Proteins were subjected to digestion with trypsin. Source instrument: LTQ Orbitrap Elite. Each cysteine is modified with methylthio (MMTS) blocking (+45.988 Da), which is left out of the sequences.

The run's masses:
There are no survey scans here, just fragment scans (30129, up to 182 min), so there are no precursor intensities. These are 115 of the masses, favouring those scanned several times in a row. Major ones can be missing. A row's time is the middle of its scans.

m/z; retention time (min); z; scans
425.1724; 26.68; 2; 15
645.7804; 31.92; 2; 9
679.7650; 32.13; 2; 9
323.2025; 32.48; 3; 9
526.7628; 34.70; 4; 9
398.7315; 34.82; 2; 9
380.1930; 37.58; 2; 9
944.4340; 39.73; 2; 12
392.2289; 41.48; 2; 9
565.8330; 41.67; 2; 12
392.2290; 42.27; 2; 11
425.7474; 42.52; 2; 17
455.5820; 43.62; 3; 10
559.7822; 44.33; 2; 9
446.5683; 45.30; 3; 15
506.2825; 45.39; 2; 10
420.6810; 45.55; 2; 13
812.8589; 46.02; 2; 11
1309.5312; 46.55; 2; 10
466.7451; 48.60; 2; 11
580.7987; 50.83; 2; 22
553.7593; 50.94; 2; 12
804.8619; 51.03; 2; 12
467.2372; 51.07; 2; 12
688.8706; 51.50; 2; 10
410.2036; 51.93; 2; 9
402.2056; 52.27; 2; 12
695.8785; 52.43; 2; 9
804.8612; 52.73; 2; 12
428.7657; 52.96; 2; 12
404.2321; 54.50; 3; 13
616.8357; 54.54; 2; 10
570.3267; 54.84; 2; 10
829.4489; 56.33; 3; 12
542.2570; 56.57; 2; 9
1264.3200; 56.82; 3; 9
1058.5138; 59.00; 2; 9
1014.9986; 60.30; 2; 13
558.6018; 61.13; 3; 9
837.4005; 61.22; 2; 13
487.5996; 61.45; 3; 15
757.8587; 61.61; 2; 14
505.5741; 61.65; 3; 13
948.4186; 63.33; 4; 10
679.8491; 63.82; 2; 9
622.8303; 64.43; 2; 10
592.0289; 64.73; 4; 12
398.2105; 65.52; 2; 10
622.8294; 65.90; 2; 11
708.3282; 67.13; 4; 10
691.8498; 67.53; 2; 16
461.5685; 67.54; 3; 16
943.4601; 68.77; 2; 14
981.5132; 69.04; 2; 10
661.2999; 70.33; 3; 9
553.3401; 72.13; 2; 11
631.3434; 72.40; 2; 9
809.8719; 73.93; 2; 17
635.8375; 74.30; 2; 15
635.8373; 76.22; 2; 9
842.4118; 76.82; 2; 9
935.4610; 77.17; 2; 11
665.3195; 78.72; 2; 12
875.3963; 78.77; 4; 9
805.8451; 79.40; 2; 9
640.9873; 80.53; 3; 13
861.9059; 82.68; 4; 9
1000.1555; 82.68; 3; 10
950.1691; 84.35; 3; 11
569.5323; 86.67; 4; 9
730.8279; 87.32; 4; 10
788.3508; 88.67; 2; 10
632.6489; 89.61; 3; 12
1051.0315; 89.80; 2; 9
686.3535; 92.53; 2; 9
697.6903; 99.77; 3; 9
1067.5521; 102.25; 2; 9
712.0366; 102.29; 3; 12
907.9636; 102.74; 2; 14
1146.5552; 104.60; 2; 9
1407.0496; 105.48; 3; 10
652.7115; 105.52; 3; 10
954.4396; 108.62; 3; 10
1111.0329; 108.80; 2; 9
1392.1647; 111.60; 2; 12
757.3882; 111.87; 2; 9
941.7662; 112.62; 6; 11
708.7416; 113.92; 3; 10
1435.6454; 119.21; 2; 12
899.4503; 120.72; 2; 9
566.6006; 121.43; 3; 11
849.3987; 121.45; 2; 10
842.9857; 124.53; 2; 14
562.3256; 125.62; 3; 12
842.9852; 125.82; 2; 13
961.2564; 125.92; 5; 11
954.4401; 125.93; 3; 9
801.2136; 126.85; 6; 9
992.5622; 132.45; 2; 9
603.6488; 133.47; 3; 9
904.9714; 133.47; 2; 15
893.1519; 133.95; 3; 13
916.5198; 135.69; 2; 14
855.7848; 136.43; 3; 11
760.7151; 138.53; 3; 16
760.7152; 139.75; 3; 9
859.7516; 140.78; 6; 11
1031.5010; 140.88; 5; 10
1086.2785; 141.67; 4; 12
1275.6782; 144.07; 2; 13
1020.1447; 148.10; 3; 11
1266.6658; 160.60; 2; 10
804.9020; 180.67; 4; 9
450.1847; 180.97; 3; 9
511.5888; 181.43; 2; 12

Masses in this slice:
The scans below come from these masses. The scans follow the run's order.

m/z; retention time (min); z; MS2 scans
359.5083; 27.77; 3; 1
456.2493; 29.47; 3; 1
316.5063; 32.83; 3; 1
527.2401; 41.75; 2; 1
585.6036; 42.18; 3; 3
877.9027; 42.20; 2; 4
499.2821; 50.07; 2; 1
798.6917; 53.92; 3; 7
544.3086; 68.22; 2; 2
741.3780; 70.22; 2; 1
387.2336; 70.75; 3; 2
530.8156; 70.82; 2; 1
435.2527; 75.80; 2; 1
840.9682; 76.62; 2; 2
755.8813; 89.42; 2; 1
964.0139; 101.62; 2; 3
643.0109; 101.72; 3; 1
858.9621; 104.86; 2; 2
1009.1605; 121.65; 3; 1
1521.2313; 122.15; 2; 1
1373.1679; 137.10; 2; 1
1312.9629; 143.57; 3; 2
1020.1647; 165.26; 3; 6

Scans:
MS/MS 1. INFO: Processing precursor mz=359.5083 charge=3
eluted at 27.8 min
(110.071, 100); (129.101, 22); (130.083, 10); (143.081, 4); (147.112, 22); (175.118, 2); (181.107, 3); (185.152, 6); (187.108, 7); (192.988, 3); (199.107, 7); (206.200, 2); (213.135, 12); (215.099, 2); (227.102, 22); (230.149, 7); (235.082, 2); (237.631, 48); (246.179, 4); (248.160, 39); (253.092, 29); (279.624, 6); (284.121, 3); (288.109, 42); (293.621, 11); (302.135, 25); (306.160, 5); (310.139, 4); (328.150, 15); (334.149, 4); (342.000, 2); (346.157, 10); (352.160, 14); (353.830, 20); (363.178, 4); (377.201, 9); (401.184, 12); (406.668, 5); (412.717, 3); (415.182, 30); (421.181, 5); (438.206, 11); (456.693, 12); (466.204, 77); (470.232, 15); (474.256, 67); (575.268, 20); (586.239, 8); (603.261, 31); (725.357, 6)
Possible sequences: {"HDVNHPETK": "99%"}
Peak labels: 110.071: imm H, 129.101: y1-H2O, 147.112: y1, 199.107: internal-PE-CO, 227.102: internal-PE, 230.149: y2-H2O, 235.082: b2-H2O, 237.631: y4^2, 248.160: y2, 253.092: b2, 293.621: b5-NH3^2, 302.135: b5^2, 306.160: y5^2, 310.139: internal-PET-H2O, 328.150: internal-PET, 334.149: b3-H2O, 352.160: b3, 353.830: precursor-NH3^3, 363.178: y6^2, 377.201: y3, 406.668: b7-NH3^2, 412.717: y7^2, 415.182: b7^2, 438.206: a4, 466.204: b4, 470.232: y8^2, 474.256: y4, 575.268: a5, 586.239: b5-NH3, 603.261: b5, 725.357: y6

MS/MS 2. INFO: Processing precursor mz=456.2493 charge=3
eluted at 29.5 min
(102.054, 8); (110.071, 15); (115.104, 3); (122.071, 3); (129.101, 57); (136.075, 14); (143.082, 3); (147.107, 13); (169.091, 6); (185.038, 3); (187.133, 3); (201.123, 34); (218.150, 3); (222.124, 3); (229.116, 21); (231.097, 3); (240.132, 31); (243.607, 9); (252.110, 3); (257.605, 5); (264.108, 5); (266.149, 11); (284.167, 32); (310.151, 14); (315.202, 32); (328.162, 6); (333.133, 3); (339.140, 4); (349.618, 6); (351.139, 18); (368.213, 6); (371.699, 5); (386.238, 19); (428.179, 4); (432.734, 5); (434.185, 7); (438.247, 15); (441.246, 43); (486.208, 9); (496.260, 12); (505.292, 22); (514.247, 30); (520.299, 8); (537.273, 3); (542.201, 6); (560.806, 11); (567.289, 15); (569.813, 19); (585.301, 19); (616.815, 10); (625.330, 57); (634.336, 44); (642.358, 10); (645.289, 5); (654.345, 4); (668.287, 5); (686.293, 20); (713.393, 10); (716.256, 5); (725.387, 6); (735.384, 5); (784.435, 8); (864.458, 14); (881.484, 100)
Possible sequences: {"VEQ[+0.9840]KPAAQQAPAK": "99%"}
Peak labels: 102.054: imm E, 129.101: y1-H2O, 143.082: internal-AA, 201.123: a2, 218.150: y2, 229.116: b2, 315.202: y3, 328.162: internal-AQQ, 386.238: y4, 432.734: y9-NH3^2, 441.246: y9^2, 505.292: y10^2, 567.289: internal-PAAQQA, 569.813: y11^2, 625.330: y6-NH3, 634.336: y12^2, 642.358: y6, 654.345: b6, 713.393: y7, 725.387: b7, 784.435: y8, 864.458: y9-NH3, 881.484: y9

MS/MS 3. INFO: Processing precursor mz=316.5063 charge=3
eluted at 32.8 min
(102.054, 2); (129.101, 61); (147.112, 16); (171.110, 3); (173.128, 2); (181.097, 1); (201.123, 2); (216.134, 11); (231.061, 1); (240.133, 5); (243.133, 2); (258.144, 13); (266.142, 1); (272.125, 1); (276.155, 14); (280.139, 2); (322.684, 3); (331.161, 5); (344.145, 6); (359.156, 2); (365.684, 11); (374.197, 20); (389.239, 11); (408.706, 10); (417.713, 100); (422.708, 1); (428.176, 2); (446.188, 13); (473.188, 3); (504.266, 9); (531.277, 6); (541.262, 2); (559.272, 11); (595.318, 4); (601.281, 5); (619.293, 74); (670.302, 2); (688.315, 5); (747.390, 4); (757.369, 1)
Possible sequences: {"LSKDDIEK": "99%"}
Peak labels: 102.054: imm E, 129.101: y1-H2O, 147.112: y1, 173.128: a2, 201.123: b2, 216.134: internal-SK, 231.061: internal-DD, 243.133: internal-IE, 258.144: y2-H2O, 276.155: y2, 280.139: b5^2, 331.161: internal-SKD, 344.145: internal-DDI, 359.156: internal-KDD, 365.684: y6-NH3^2, 374.197: y6^2, 389.239: y3, 408.706: y7-H2O^2, 417.713: y7^2, 446.188: internal-SKDD, 473.188: internal-DDIE, 504.266: y4, 531.277: a5, 541.262: b5-H2O, 559.272: b5, 601.281: y5-H2O, 619.293: y5, 747.390: y6

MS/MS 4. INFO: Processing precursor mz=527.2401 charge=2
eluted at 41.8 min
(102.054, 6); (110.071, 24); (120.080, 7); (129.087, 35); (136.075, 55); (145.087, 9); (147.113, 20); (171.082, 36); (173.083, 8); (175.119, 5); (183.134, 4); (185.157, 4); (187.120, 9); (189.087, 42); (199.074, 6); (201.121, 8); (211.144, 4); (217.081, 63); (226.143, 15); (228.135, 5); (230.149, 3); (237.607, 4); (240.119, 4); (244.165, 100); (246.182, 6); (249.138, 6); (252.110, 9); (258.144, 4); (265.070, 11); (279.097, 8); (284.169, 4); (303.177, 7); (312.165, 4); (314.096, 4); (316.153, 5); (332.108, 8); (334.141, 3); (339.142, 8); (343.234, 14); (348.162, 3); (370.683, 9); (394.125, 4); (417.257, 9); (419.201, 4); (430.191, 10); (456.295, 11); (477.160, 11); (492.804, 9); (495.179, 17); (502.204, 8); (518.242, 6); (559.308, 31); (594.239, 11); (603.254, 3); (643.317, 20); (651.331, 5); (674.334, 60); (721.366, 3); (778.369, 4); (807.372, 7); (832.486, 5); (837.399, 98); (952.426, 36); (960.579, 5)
Possible sequences: {"TDYDSEVPK": "99%"}
Peak labels: 102.054: imm E, 136.075: imm Y, 147.113: y1, 189.087: a2, 199.074: b2-H2O, 217.081: b2, 244.165: y2, 279.097: internal-DY, 314.096: internal-DSE-H2O, 332.108: internal-DSE, 343.234: y3, 394.125: internal-DYD, 419.201: y7^2, 477.160: b4-H2O, 559.308: y5, 674.334: y6, 837.399: y7, 952.426: y8

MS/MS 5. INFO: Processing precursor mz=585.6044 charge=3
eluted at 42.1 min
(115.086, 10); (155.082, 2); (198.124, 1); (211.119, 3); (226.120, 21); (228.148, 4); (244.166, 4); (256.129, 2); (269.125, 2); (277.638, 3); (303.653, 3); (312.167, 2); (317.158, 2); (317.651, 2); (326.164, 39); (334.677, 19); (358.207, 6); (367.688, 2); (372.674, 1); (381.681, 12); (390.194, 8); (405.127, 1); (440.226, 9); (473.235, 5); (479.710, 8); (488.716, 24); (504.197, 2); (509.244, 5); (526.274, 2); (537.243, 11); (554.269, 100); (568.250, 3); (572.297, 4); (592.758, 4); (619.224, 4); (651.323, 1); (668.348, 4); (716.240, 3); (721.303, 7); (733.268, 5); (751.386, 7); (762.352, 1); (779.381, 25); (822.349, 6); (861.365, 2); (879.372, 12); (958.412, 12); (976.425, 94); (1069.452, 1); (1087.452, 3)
Possible sequences: {"ARPDNPQPGTCVDNPK": "99%"}
Peak labels: 155.082: internal-PG, 198.124: internal-PQ-CO, 211.119: b2-NH3, 226.120: internal-PQ, 228.148: b2, 244.166: y2, 256.129: internal-PGT, 269.125: b5-NH3^2, 277.638: b5^2, 317.158: b6-H2O^2, 317.651: b6-NH3^2, 326.164: b6^2, 358.207: y3, 381.681: b7-NH3^2, 390.194: b7^2, 405.127: internal-PGTC, 440.226: b4, 473.235: y4, 479.710: y9-H2O^2, 488.716: y9^2, 504.197: internal-PGTCV, 509.244: b10-NH3^2, 526.274: a5, 537.243: b5-NH3, 554.269: b5, 592.758: y11-NH3^2, 619.224: internal-PGTCVD, 651.323: b6, 721.303: y6, 751.386: a7, 762.352: b7-NH3, 779.381: b7, 822.349: y7, 861.365: y8-H2O, 879.372: y8, 958.412: y9-H2O, 976.425: y9, 1087.452: y10-NH3

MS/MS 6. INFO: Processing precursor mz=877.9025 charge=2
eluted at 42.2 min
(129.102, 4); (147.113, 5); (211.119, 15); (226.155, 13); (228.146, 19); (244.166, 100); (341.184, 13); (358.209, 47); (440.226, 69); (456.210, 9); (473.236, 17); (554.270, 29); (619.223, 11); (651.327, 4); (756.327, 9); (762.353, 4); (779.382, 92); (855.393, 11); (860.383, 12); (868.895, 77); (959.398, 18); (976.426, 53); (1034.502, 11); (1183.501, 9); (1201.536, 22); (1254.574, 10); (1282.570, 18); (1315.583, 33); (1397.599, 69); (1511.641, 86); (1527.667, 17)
Same neutral mass as scan 5, at another charge and at about the same time. Shared peaks include that scan's b4, b5, b6, b7, y2, y3, y4 and y9.
Possible sequences: {"ARPDNPQPGTCVDNPK": "99%"}
Peak labels: 129.102: y1-H2O, 147.113: y1, 211.119: b2-NH3, 226.155: y2-H2O, 228.146: b2, 244.166: y2, 341.184: y3-NH3, 358.209: y3, 440.226: b4, 456.210: y4-NH3, 473.236: y4, 554.270: b5, 619.223: internal-PGTCVD, 651.327: b6, 756.327: b14^2, 762.353: b7-NH3, 779.382: b7, 868.895: precursor-H2O^2, 959.398: y9-NH3, 976.426: y9, 1034.502: b10, 1183.501: b11, 1201.536: y11, 1254.574: a12, 1282.570: b12, 1315.583: y12, 1397.599: b13, 1511.641: b14, 1527.667: y14

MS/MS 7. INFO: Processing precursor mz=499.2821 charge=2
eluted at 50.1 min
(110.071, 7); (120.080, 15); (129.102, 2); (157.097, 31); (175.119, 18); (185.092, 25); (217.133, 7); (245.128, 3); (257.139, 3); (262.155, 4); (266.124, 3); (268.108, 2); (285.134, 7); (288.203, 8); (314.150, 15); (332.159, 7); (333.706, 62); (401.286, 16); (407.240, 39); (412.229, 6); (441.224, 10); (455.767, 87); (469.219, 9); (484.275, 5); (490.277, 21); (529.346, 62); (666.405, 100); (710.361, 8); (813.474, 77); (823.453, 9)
Possible sequences: {"SPFHQLIR": "99%"}
Peak labels: 110.071: imm H, 120.080: imm F, 157.097: a2, 175.119: y1, 185.092: b2, 217.133: internal-PF-CO, 245.128: internal-PF, 257.139: internal-FH-CO, 266.124: internal-HQ, 285.134: internal-FH, 288.203: y2, 314.150: b3-H2O, 332.159: b3, 333.706: y5^2, 401.286: y3, 407.240: y6^2, 412.229: b7^2, 441.224: a4, 455.767: y7^2, 469.219: b4, 490.277: precursor-H2O^2, 529.346: y4, 666.405: y5, 710.361: b6, 813.474: y6, 823.453: b7

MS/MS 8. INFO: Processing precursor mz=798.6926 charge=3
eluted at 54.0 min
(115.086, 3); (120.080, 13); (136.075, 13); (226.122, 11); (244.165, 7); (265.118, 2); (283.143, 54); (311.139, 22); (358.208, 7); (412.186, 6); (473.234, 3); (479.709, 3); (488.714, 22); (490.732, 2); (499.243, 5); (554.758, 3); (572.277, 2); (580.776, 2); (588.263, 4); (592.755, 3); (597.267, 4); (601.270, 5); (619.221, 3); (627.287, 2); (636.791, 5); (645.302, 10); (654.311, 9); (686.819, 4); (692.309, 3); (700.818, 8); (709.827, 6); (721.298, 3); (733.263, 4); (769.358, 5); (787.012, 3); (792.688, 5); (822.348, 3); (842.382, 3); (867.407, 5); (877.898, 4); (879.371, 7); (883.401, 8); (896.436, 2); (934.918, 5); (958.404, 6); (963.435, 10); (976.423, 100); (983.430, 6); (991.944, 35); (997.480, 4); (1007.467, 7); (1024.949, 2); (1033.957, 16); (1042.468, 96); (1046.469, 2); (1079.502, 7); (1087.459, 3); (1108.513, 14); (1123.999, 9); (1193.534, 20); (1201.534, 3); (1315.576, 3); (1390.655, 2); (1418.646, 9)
Compared with scan 5, this peptide measures about 639.26 Da heavier. The peaks in common include that scan's y2, y3, y4, y6, y7, y8, y9 and y9^2. Shifted by that mass, divided by the ion's charge: scan 5's b2 to 867.407 (b8 here), b5 to 1193.534 (b11 here), b5^2 to 597.267 (b11^2 here), b7 to 1418.646 (b13 here), b7^2 to 709.827 (b13^2 here).
Possible sequences: {"FYTGGNARPDNPQPGTCVDNPK": "99%"}
Peak labels: 120.080: imm F, 136.075: imm Y, 244.165: y2, 265.118: internal-YT, 283.143: a2, 311.139: b2, 358.208: y3, 412.186: b3, 473.234: y4, 479.709: y9-H2O^2, 488.714: y9^2, 588.263: b11-H2O^2, 592.755: y11-NH3^2, 597.267: b11^2, 601.270: y11^2, 619.221: internal-PGTCVD, 636.791: b12-H2O^2, 700.818: b13-H2O^2, 709.827: b13^2, 721.298: y6, 792.688: precursor-H2O^3, 822.348: y7, 842.382: y15^2, 867.407: b8, 877.898: y16^2, 879.371: y8, 934.918: y17^2, 958.404: y9-H2O, 963.435: y18^2, 976.423: y9, 983.430: y19-NH3^2, 991.944: y19^2, 1033.957: y20-NH3^2, 1042.468: y20^2, 1087.459: y10-NH3, 1123.999: y21^2, 1193.534: b11, 1201.534: y11, 1315.576: y12, 1390.655: a13, 1418.646: b13

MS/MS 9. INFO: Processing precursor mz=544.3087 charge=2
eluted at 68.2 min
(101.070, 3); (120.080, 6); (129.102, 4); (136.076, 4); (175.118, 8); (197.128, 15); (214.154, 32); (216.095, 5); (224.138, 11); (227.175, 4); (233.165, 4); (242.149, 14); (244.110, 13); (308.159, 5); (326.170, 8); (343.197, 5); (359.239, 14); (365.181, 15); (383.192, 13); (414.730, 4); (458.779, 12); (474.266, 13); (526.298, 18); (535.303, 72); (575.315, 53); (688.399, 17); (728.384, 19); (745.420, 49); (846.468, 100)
Possible sequences: {"QLTGLTDAIR": "99%"}
Peak labels: 101.070: a1, 175.118: y1, 214.154: a2, 224.138: b2-H2O, 242.149: b2, 326.170: b3-NH3, 343.197: b3, 359.239: y3, 383.192: b4-NH3, 414.730: y8-H2O^2, 474.266: y4, 535.303: precursor-H2O^2, 575.315: y5, 688.399: y6, 728.384: y7-NH3, 745.420: y7, 846.468: y8

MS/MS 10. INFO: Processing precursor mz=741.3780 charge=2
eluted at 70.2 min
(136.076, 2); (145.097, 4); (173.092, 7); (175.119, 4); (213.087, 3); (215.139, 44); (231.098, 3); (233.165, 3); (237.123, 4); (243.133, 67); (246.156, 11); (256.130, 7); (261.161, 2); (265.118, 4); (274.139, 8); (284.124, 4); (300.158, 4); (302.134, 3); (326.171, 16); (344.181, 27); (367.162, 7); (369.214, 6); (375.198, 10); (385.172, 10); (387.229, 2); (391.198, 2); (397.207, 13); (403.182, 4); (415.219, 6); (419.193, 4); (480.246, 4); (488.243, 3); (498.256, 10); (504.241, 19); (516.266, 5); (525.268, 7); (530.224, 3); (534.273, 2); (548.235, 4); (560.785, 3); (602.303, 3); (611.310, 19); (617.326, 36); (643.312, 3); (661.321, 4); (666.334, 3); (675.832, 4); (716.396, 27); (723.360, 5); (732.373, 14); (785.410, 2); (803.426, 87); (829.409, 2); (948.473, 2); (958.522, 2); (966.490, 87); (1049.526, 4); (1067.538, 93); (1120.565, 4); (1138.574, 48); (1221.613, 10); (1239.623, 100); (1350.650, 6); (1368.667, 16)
Possible sequences: {"IETATYSVLEE[+14.0157]GR": "75%", "IETATYSVLEEGR[+14.0157]": "5%"}
Same sequence; the site is what is uncertain.
Peak labels under the best match: 136.076: imm Y, 145.097: internal-TA-CO, 173.092: internal-TA, 175.119: y1, 213.087: internal-ET-H2O, 215.139: a2, 231.098: internal-ET, 237.123: internal-TY-CO, 243.133: b2, 256.130: internal-TAT-H2O, 265.118: internal-TY, 274.139: internal-TAT, 284.124: internal-ETA-H2O, 302.134: internal-ETA, 326.171: b3-H2O, 344.181: b3, 375.198: y3, 397.207: b4-H2O, 403.182: internal-ETAT, 415.219: b4, 498.256: b5-H2O, 504.241: y4, 516.266: b5, 525.268: y9-H2O^2, 534.273: y9^2, 560.785: y10-H2O^2, 611.310: y11-H2O^2, 617.326: y5, 661.321: b6-H2O, 675.832: y12-H2O^2, 716.396: y6, 732.373: precursor-H2O^2, 785.410: y7-H2O, 803.426: y7, 948.473: y8-H2O, 966.490: y8, 1049.526: y9-H2O, 1067.538: y9, 1120.565: y10-H2O, 1138.574: y10, 1221.613: y11-H2O, 1239.623: y11, 1350.650: y12-H2O, 1368.667: y12

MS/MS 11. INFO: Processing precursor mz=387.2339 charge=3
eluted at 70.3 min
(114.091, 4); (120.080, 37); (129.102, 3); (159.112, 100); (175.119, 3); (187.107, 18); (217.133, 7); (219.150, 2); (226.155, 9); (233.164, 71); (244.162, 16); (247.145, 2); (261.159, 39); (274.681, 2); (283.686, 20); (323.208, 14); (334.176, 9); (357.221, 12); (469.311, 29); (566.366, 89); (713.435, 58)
Possible sequences: {"SVFIFPPKPK": "50%", "SVFLFPPKPK": "50%"}
Mass alone cannot separate the I and L versions.
Peak labels under the best match: 120.080: imm F, 129.102: y1-H2O, 159.112: a2, 187.107: b2, 219.150: internal-VF-CO, 226.155: y2-H2O, 233.164: internal-FI-CO, 244.162: y2, 247.145: internal-VF, 261.159: internal-FI, 283.686: y5^2, 323.208: internal-PPK, 334.176: b3, 357.221: y6^2, 469.311: y4, 566.366: y5, 713.435: y6

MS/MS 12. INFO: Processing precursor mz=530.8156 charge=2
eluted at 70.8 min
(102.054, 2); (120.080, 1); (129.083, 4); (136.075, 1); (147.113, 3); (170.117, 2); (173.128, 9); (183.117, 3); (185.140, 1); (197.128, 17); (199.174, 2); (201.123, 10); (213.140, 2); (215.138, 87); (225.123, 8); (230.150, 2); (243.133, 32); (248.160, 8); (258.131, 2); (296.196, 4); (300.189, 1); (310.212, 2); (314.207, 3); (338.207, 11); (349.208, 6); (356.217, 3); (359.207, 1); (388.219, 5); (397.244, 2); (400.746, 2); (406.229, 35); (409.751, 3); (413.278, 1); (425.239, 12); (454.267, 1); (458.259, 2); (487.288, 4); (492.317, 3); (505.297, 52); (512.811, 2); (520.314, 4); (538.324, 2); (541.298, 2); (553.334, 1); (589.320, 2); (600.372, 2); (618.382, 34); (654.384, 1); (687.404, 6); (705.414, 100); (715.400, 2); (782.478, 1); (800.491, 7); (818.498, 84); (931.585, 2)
Possible sequences: {"EILSIVGTTK": "99%"}
Peak labels: 102.054: a1, 147.113: y1, 173.128: internal-LS-CO, 201.123: internal-LS, 215.138: a2, 225.123: b2-H2O, 230.150: y2-H2O, 243.133: b2, 248.160: y2, 296.196: internal-ILS-H2O, 300.189: internal-SIV, 314.207: internal-ILS, 338.207: b3-H2O, 349.208: y3, 356.217: b3, 388.219: y4-H2O, 400.746: y8-H2O^2, 406.229: y4, 409.751: y8^2, 413.278: internal-LSIV, 425.239: b4-H2O, 487.288: y5-H2O, 505.297: y5, 538.324: b5-H2O, 600.372: y6-H2O, 618.382: y6, 687.404: y7-H2O, 705.414: y7, 800.491: y8-H2O, 818.498: y8, 931.585: y9

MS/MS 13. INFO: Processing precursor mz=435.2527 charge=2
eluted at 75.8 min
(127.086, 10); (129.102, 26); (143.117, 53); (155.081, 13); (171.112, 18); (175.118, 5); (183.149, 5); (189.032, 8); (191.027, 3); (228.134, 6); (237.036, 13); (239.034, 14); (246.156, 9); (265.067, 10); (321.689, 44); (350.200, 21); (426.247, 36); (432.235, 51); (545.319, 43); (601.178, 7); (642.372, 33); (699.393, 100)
Possible sequences: {"GLGPLWAR": "99%"}
Peak labels: 127.086: internal-GP-CO, 143.117: a2, 155.081: internal-GP, 171.112: b2, 175.118: y1, 228.134: b3, 246.156: y2, 321.689: y5^2, 350.200: y6^2, 426.247: precursor-H2O^2, 432.235: y3, 545.319: y4, 642.372: y5, 699.393: y6

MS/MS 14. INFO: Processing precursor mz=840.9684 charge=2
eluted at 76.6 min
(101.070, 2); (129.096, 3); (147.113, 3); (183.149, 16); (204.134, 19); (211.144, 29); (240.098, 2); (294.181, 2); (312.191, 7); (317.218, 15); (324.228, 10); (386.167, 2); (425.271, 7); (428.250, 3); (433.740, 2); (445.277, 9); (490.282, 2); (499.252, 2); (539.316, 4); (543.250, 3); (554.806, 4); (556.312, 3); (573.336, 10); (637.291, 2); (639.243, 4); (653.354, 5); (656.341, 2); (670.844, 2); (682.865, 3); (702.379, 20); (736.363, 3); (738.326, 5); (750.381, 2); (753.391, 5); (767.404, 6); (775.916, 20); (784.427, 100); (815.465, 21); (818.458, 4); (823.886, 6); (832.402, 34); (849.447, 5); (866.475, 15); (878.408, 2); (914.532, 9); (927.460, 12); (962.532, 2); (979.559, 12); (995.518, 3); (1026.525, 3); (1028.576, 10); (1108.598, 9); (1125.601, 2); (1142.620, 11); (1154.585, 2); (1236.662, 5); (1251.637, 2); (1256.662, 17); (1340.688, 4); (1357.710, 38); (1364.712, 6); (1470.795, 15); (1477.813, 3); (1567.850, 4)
Possible sequences: {"IPITNNNVIEQQLGK": "99%"}
Peak labels: 101.070: imm Q, 147.113: y1, 183.149: a2, 204.134: y2, 211.144: b2, 294.181: internal-PIT-H2O, 312.191: internal-PIT, 317.218: y3, 324.228: b3, 386.167: internal-EQQ, 425.271: b4, 428.250: y4-NH3, 445.277: y4, 499.252: internal-IEQQ, 539.316: b5, 556.312: y5-NH3, 573.336: y5, 653.354: b6, 670.844: y12-NH3^2, 702.379: y6, 750.381: b7-NH3, 767.404: b7, 775.916: y14-NH3^2, 784.427: y14^2, 815.465: y7, 849.447: b8-NH3, 866.475: b8, 914.532: y8, 962.532: b9-NH3, 979.559: b9, 1028.576: y9, 1108.598: b10, 1125.601: y10-NH3, 1142.620: y10, 1236.662: b11, 1256.662: y11, 1340.688: y12-NH3, 1357.710: y12, 1364.712: b12, 1470.795: y13, 1477.813: b13, 1567.850: y14

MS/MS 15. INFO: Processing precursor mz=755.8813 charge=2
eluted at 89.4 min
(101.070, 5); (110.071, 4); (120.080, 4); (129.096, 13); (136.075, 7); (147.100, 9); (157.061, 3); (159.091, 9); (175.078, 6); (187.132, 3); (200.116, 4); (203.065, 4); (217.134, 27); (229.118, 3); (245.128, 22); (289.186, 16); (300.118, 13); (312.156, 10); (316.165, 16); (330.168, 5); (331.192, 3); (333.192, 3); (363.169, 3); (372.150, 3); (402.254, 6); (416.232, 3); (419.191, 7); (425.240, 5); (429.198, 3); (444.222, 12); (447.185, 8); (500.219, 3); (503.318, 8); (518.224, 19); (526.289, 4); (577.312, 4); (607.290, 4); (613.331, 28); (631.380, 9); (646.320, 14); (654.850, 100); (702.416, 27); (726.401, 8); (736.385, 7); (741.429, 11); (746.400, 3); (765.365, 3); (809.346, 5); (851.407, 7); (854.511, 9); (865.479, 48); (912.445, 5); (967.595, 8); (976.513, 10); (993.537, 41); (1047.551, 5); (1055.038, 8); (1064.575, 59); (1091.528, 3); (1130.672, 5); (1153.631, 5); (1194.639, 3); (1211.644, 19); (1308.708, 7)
Possible sequences: {"SDPFAQYAQTLAAK": "99%"}
Peak labels: 101.070: imm Q, 120.080: imm F, 136.075: imm Y, 203.065: b2, 217.134: internal-PF-CO, 245.128: internal-PF, 289.186: y3, 300.118: b3, 316.165: internal-PFA, 419.191: a4, 444.222: internal-PFAQ, 447.185: b4, 500.219: b5-H2O, 503.318: y5, 518.224: b5, 607.290: internal-PFAQY, 631.380: y6, 654.850: y12^2, 702.416: y7, 809.346: b7, 865.479: y8, 976.513: y9-NH3, 993.537: y9, 1047.551: y10-NH3, 1064.575: y10, 1211.644: y11, 1308.708: y12

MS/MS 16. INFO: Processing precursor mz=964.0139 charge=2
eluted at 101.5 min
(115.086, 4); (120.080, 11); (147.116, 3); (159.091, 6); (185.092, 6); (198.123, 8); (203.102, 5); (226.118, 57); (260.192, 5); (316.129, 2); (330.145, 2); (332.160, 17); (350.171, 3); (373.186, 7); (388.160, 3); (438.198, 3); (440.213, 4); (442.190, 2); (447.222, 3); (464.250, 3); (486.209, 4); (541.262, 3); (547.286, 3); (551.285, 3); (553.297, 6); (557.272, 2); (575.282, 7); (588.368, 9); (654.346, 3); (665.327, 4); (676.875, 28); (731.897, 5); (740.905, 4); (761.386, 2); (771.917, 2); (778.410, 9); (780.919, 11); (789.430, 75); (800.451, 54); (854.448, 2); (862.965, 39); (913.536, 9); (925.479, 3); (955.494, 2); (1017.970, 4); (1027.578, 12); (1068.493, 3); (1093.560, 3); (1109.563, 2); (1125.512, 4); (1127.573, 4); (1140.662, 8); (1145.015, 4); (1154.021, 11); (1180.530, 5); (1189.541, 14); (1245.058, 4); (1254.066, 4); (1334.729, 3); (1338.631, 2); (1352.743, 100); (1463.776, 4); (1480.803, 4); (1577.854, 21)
Possible sequences: {"TTFPQPDLNIPDTQVLK": "99%"}
Peak labels: 120.080: imm F, 185.092: b2-H2O, 198.123: internal-PQ-CO, 203.102: b2, 226.118: internal-PQ, 332.160: b3-H2O, 350.171: b3, 373.186: internal-FPQ, 438.198: internal-PQPD, 440.213: internal-PDLN, 442.190: internal-PDTQ, 447.222: b4, 541.262: internal-PDTQV, 547.286: a5, 551.285: internal-PQPDL, 553.297: internal-PDLNI, 557.272: b5-H2O, 575.282: b5, 588.368: y5, 654.346: internal-PDTQVL, 665.327: internal-PQPDLN, 676.875: y12^2, 731.897: y13-H2O^2, 740.905: y13^2, 780.919: y14-NH3^2, 789.430: y14^2, 800.451: y7, 854.448: y15-NH3^2, 862.965: y15^2, 913.536: y8, 955.494: precursor-NH3^2, 1027.578: y9, 1109.563: b10-H2O, 1127.573: b10, 1140.662: y10, 1334.729: y12-H2O, 1352.743: y12, 1463.776: y13-NH3, 1480.803: y13, 1577.854: y14

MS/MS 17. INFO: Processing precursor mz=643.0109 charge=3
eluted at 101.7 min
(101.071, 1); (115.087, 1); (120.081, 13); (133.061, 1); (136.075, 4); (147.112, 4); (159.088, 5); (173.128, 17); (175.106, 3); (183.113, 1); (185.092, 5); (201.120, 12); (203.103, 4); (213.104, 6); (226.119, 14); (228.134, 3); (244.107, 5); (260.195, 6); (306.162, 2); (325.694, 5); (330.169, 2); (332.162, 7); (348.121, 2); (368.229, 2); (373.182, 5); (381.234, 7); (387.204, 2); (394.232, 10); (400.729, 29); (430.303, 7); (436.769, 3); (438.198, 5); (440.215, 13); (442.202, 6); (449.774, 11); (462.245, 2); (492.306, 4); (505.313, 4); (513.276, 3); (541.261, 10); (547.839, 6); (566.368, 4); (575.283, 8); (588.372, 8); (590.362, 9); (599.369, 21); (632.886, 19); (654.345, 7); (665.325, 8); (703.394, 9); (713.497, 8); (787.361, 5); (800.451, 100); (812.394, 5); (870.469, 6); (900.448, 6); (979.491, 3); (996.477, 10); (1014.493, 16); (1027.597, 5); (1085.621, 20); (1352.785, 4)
Same neutral mass as scan 16, at another charge and at about the same time. Shared peaks include that scan's b2, b5, y5, y7 and y9.
Possible sequences: {"TTFPQPDLNIPDTQVLK": "99%"}
Peak labels: 101.071: imm Q, 120.081: imm F, 147.112: y1, 175.106: a2, 185.092: b2-H2O, 203.103: b2, 226.119: internal-PQ, 228.134: internal-LN, 260.195: y2, 332.162: b3-H2O, 400.729: y7^2, 438.198: internal-PQPD, 440.215: internal-PDLN, 541.261: internal-PDTQV, 575.283: b5, 588.372: y5, 654.345: internal-PDTQVL, 665.325: internal-PQPDLN, 703.394: y6, 787.361: b7, 800.451: y7, 900.448: b8, 996.477: b9-H2O, 1014.493: b9, 1027.597: y9

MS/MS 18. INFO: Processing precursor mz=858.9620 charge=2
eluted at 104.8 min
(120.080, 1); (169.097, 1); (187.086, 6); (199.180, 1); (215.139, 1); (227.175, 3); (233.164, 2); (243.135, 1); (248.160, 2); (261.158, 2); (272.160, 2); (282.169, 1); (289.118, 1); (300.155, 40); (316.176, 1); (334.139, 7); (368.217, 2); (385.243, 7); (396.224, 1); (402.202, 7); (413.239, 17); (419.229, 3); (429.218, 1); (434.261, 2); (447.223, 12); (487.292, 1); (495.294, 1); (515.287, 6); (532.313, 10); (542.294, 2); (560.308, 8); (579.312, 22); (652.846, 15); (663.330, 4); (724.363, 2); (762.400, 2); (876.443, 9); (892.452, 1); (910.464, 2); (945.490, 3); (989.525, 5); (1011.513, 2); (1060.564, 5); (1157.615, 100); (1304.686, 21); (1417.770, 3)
Possible sequences: {"GELLFPAINVNDSVTK": "99%"}
Peak labels: 120.080: imm F, 169.097: internal-PA, 199.180: internal-LL-CO, 215.139: internal-EL-CO, 227.175: internal-LL, 233.164: internal-LF-CO, 243.135: internal-EL, 248.160: y2, 261.158: internal-LF, 272.160: a3, 300.155: b3, 385.243: a4, 396.224: internal-PAIN, 413.239: b4, 434.261: y4, 495.294: internal-PAINV, 532.313: a5, 542.294: b5-H2O, 560.308: b5, 579.312: y11^2, 652.846: y12^2, 663.330: y6, 762.400: y7, 876.443: y8, 989.525: y9, 1060.564: y10, 1157.615: y11, 1304.686: y12, 1417.770: y13

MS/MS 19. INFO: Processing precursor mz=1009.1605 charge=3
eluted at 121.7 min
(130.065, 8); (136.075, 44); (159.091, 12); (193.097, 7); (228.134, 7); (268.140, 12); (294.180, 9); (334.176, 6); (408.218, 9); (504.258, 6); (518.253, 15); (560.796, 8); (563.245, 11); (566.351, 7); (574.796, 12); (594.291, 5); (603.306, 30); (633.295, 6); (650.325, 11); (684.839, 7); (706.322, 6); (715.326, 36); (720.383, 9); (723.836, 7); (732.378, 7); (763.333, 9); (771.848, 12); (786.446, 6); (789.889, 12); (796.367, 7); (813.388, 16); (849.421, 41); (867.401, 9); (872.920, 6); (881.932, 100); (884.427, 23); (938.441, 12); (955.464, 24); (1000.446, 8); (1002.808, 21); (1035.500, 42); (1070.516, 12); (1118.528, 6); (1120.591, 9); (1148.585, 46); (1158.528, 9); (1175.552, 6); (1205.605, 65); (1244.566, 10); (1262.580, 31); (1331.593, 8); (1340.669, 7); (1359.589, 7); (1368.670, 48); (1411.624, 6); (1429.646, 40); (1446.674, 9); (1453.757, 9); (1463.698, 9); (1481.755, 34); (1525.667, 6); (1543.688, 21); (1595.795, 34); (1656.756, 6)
Possible sequences: {"Q[-17.0265]RPGQGLEWIGRIAPGSGSTYYNEMFK": "25%", "QRPGQ[-17.0265]GLEWIGRIAPGSGSTYYNEMFK": "10%"}
Same sequence; the site is what is uncertain.
Peak labels under the best match: 136.075: imm Y, 159.091: imm W, 268.140: b2, 294.180: y2, 518.253: b9^2, 574.796: b10^2, 603.306: b11^2, 720.383: b7, 849.421: b8, 1035.500: b9, 1120.591: a10, 1148.585: b10, 1205.605: b11

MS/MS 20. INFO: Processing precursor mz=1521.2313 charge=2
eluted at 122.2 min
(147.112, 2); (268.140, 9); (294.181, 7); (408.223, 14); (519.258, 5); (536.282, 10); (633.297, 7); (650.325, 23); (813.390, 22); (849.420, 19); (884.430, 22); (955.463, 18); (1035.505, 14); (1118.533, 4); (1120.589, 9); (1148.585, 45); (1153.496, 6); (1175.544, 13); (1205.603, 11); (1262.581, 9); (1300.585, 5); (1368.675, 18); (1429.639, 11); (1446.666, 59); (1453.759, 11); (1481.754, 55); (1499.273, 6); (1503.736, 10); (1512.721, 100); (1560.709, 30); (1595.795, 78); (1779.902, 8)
Possible sequences: {"Q[-17.0265]RPGQGLEWIGRIAP[+15.9949]GSGSTYYNEMFK": "20%", "Q[-17.0265]RPGQGLEWIGRIAPGSGSTYYNEM[+15.9949]FK": "15%", "QRPGQ[-17.0265]GLEWIGRIAPGSGSTYYNEM[+15.9949]FK": "5%"}
Same sequence; the site is what is uncertain.
Peak labels under the best match: 147.112: y1, 268.140: b2, 294.181: y2, 849.420: b8, 1035.505: b9, 1120.589: a10, 1148.585: b10, 1205.603: b11, 1512.721: precursor-NH3^2

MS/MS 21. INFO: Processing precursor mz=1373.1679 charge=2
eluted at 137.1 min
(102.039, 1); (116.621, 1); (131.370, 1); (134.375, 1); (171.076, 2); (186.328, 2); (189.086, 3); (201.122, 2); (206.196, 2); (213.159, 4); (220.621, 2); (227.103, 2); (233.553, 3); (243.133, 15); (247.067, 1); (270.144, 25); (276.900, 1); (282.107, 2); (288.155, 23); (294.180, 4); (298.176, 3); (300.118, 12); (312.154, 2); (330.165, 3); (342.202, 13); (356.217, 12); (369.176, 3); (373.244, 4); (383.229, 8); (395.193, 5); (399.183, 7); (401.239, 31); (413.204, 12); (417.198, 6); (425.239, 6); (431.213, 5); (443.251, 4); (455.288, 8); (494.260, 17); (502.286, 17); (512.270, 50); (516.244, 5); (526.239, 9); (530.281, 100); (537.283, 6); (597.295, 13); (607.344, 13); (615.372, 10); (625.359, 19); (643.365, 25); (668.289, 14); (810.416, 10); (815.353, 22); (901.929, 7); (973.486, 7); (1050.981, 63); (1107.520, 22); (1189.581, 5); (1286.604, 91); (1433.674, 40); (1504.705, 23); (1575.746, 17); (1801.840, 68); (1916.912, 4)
Possible sequences: {"STVLEIPSDPEAAFPSEYSVSGWFK as its M+2 isotope": "99%"}
Peak labels: 171.076: b2-H2O, 189.086: b2, 201.122: internal-TV, 213.159: internal-VL, 227.103: internal-PE, 243.133: internal-LE, 270.144: b3-H2O, 282.107: internal-PSD-H2O, 288.155: b3, 294.180: y2, 298.176: internal-IPS, 300.118: internal-PSD, 342.202: internal-VLE, 356.217: internal-LEI, 369.176: internal-PEAA, 373.244: a4, 383.229: b4-H2O, 401.239: b4, 413.204: internal-IPSD, 443.251: internal-TVLE, 455.288: internal-VLEI, 502.286: a5, 512.270: b5-H2O, 516.244: internal-PEAAF, 530.281: b5, 537.283: y4, 615.372: a6, 625.359: b6-H2O, 643.365: b6, 810.416: y7, 973.486: y8, 1050.981: y19^2, 1107.520: y20^2, 1286.604: y11, 1433.674: y12, 1504.705: y13, 1575.746: y14, 1801.840: y16

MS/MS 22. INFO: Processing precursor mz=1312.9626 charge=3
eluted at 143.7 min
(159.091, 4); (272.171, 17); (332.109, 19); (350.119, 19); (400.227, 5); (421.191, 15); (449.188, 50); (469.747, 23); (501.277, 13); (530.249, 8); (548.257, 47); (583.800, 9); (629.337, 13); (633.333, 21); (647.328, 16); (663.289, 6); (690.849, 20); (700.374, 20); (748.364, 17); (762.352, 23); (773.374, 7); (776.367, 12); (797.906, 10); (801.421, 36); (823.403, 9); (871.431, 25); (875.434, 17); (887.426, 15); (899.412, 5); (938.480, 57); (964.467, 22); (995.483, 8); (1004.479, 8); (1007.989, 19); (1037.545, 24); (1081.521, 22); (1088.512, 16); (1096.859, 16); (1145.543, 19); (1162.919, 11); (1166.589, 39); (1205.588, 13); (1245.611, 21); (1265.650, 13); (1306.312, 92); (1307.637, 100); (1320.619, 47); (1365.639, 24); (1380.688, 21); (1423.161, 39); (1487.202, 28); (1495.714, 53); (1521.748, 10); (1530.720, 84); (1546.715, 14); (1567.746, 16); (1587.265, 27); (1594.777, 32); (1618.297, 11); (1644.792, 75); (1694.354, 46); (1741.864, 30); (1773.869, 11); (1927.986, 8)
Possible sequences: unassigned
Part of the spectrum fits: VTCVVVDISKDDPEVQFSWFVDDVEVHTAQTQPR (3+), giving 272.171: y2, 350.119: b3, 449.188: b4, 501.277: y4, 548.257: b5, 629.337: y5, 647.328: b6, 700.374: y6, 762.352: b7, 801.421: y7, 875.434: b8, 938.480: y8, 1037.545: y9, 1166.589: y10, 1205.588: b11, 1320.619: b12, 1380.688: y12, 1495.714: y13, 1546.715: b14, 1594.777: y14

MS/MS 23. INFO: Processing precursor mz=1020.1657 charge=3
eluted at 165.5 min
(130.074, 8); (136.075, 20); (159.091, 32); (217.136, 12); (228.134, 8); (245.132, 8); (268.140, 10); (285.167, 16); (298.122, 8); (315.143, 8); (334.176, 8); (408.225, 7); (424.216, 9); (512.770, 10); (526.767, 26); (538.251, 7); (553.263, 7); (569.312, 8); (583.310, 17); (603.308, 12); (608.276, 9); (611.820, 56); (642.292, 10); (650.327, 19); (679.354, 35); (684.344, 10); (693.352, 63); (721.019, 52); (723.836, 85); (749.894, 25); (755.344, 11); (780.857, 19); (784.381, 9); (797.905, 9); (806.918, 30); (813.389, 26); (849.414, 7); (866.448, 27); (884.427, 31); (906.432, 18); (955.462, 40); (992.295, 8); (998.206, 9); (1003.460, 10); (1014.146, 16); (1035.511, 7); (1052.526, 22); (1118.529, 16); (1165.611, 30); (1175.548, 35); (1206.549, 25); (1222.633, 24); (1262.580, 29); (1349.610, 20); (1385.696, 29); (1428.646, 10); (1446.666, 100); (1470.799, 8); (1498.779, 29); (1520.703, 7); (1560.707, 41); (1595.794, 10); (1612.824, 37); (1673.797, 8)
Possible sequences: not identified

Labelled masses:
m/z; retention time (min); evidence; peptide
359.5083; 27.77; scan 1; HDVNHPETK
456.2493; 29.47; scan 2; VEQ[+0.9840]KPAAQQAPAK
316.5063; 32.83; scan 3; LSKDDIEK
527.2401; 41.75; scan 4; TDYDSEVPK
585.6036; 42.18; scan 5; ARPDNPQPGTCVDNPK
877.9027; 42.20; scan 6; ARPDNPQPGTCVDNPK
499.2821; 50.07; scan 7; SPFHQLIR
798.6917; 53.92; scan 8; FYTGGNARPDNPQPGTCVDNPK
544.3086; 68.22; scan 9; QLTGLTDAIR
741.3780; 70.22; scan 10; IETATYSVLEE[+14.0157]GR (site uncertain)
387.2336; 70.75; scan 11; SVFIFPPKPK (I or L uncertain)
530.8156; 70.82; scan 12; EILSIVGTTK
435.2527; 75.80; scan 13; GLGPLWAR
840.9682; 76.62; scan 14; IPITNNNVIEQQLGK
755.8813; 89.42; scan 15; SDPFAQYAQTLAAK
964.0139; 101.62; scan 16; TTFPQPDLNIPDTQVLK
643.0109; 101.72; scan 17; TTFPQPDLNIPDTQVLK
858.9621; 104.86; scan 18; GELLFPAINVNDSVTK
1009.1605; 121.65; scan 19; Q[-17.0265]RPGQGLEWIGRIAPGSGSTYYNEMFK (only a guess)
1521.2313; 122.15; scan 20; Q[-17.0265]RPGQGLEWIGRIAP[+15.9949]GSGSTYYNEMFK (only a guess)
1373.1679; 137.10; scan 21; STVLEIPSDPEAAFPSEYSVSGWFK as its M+2 isotope
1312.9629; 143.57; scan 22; unknown
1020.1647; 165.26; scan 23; unknown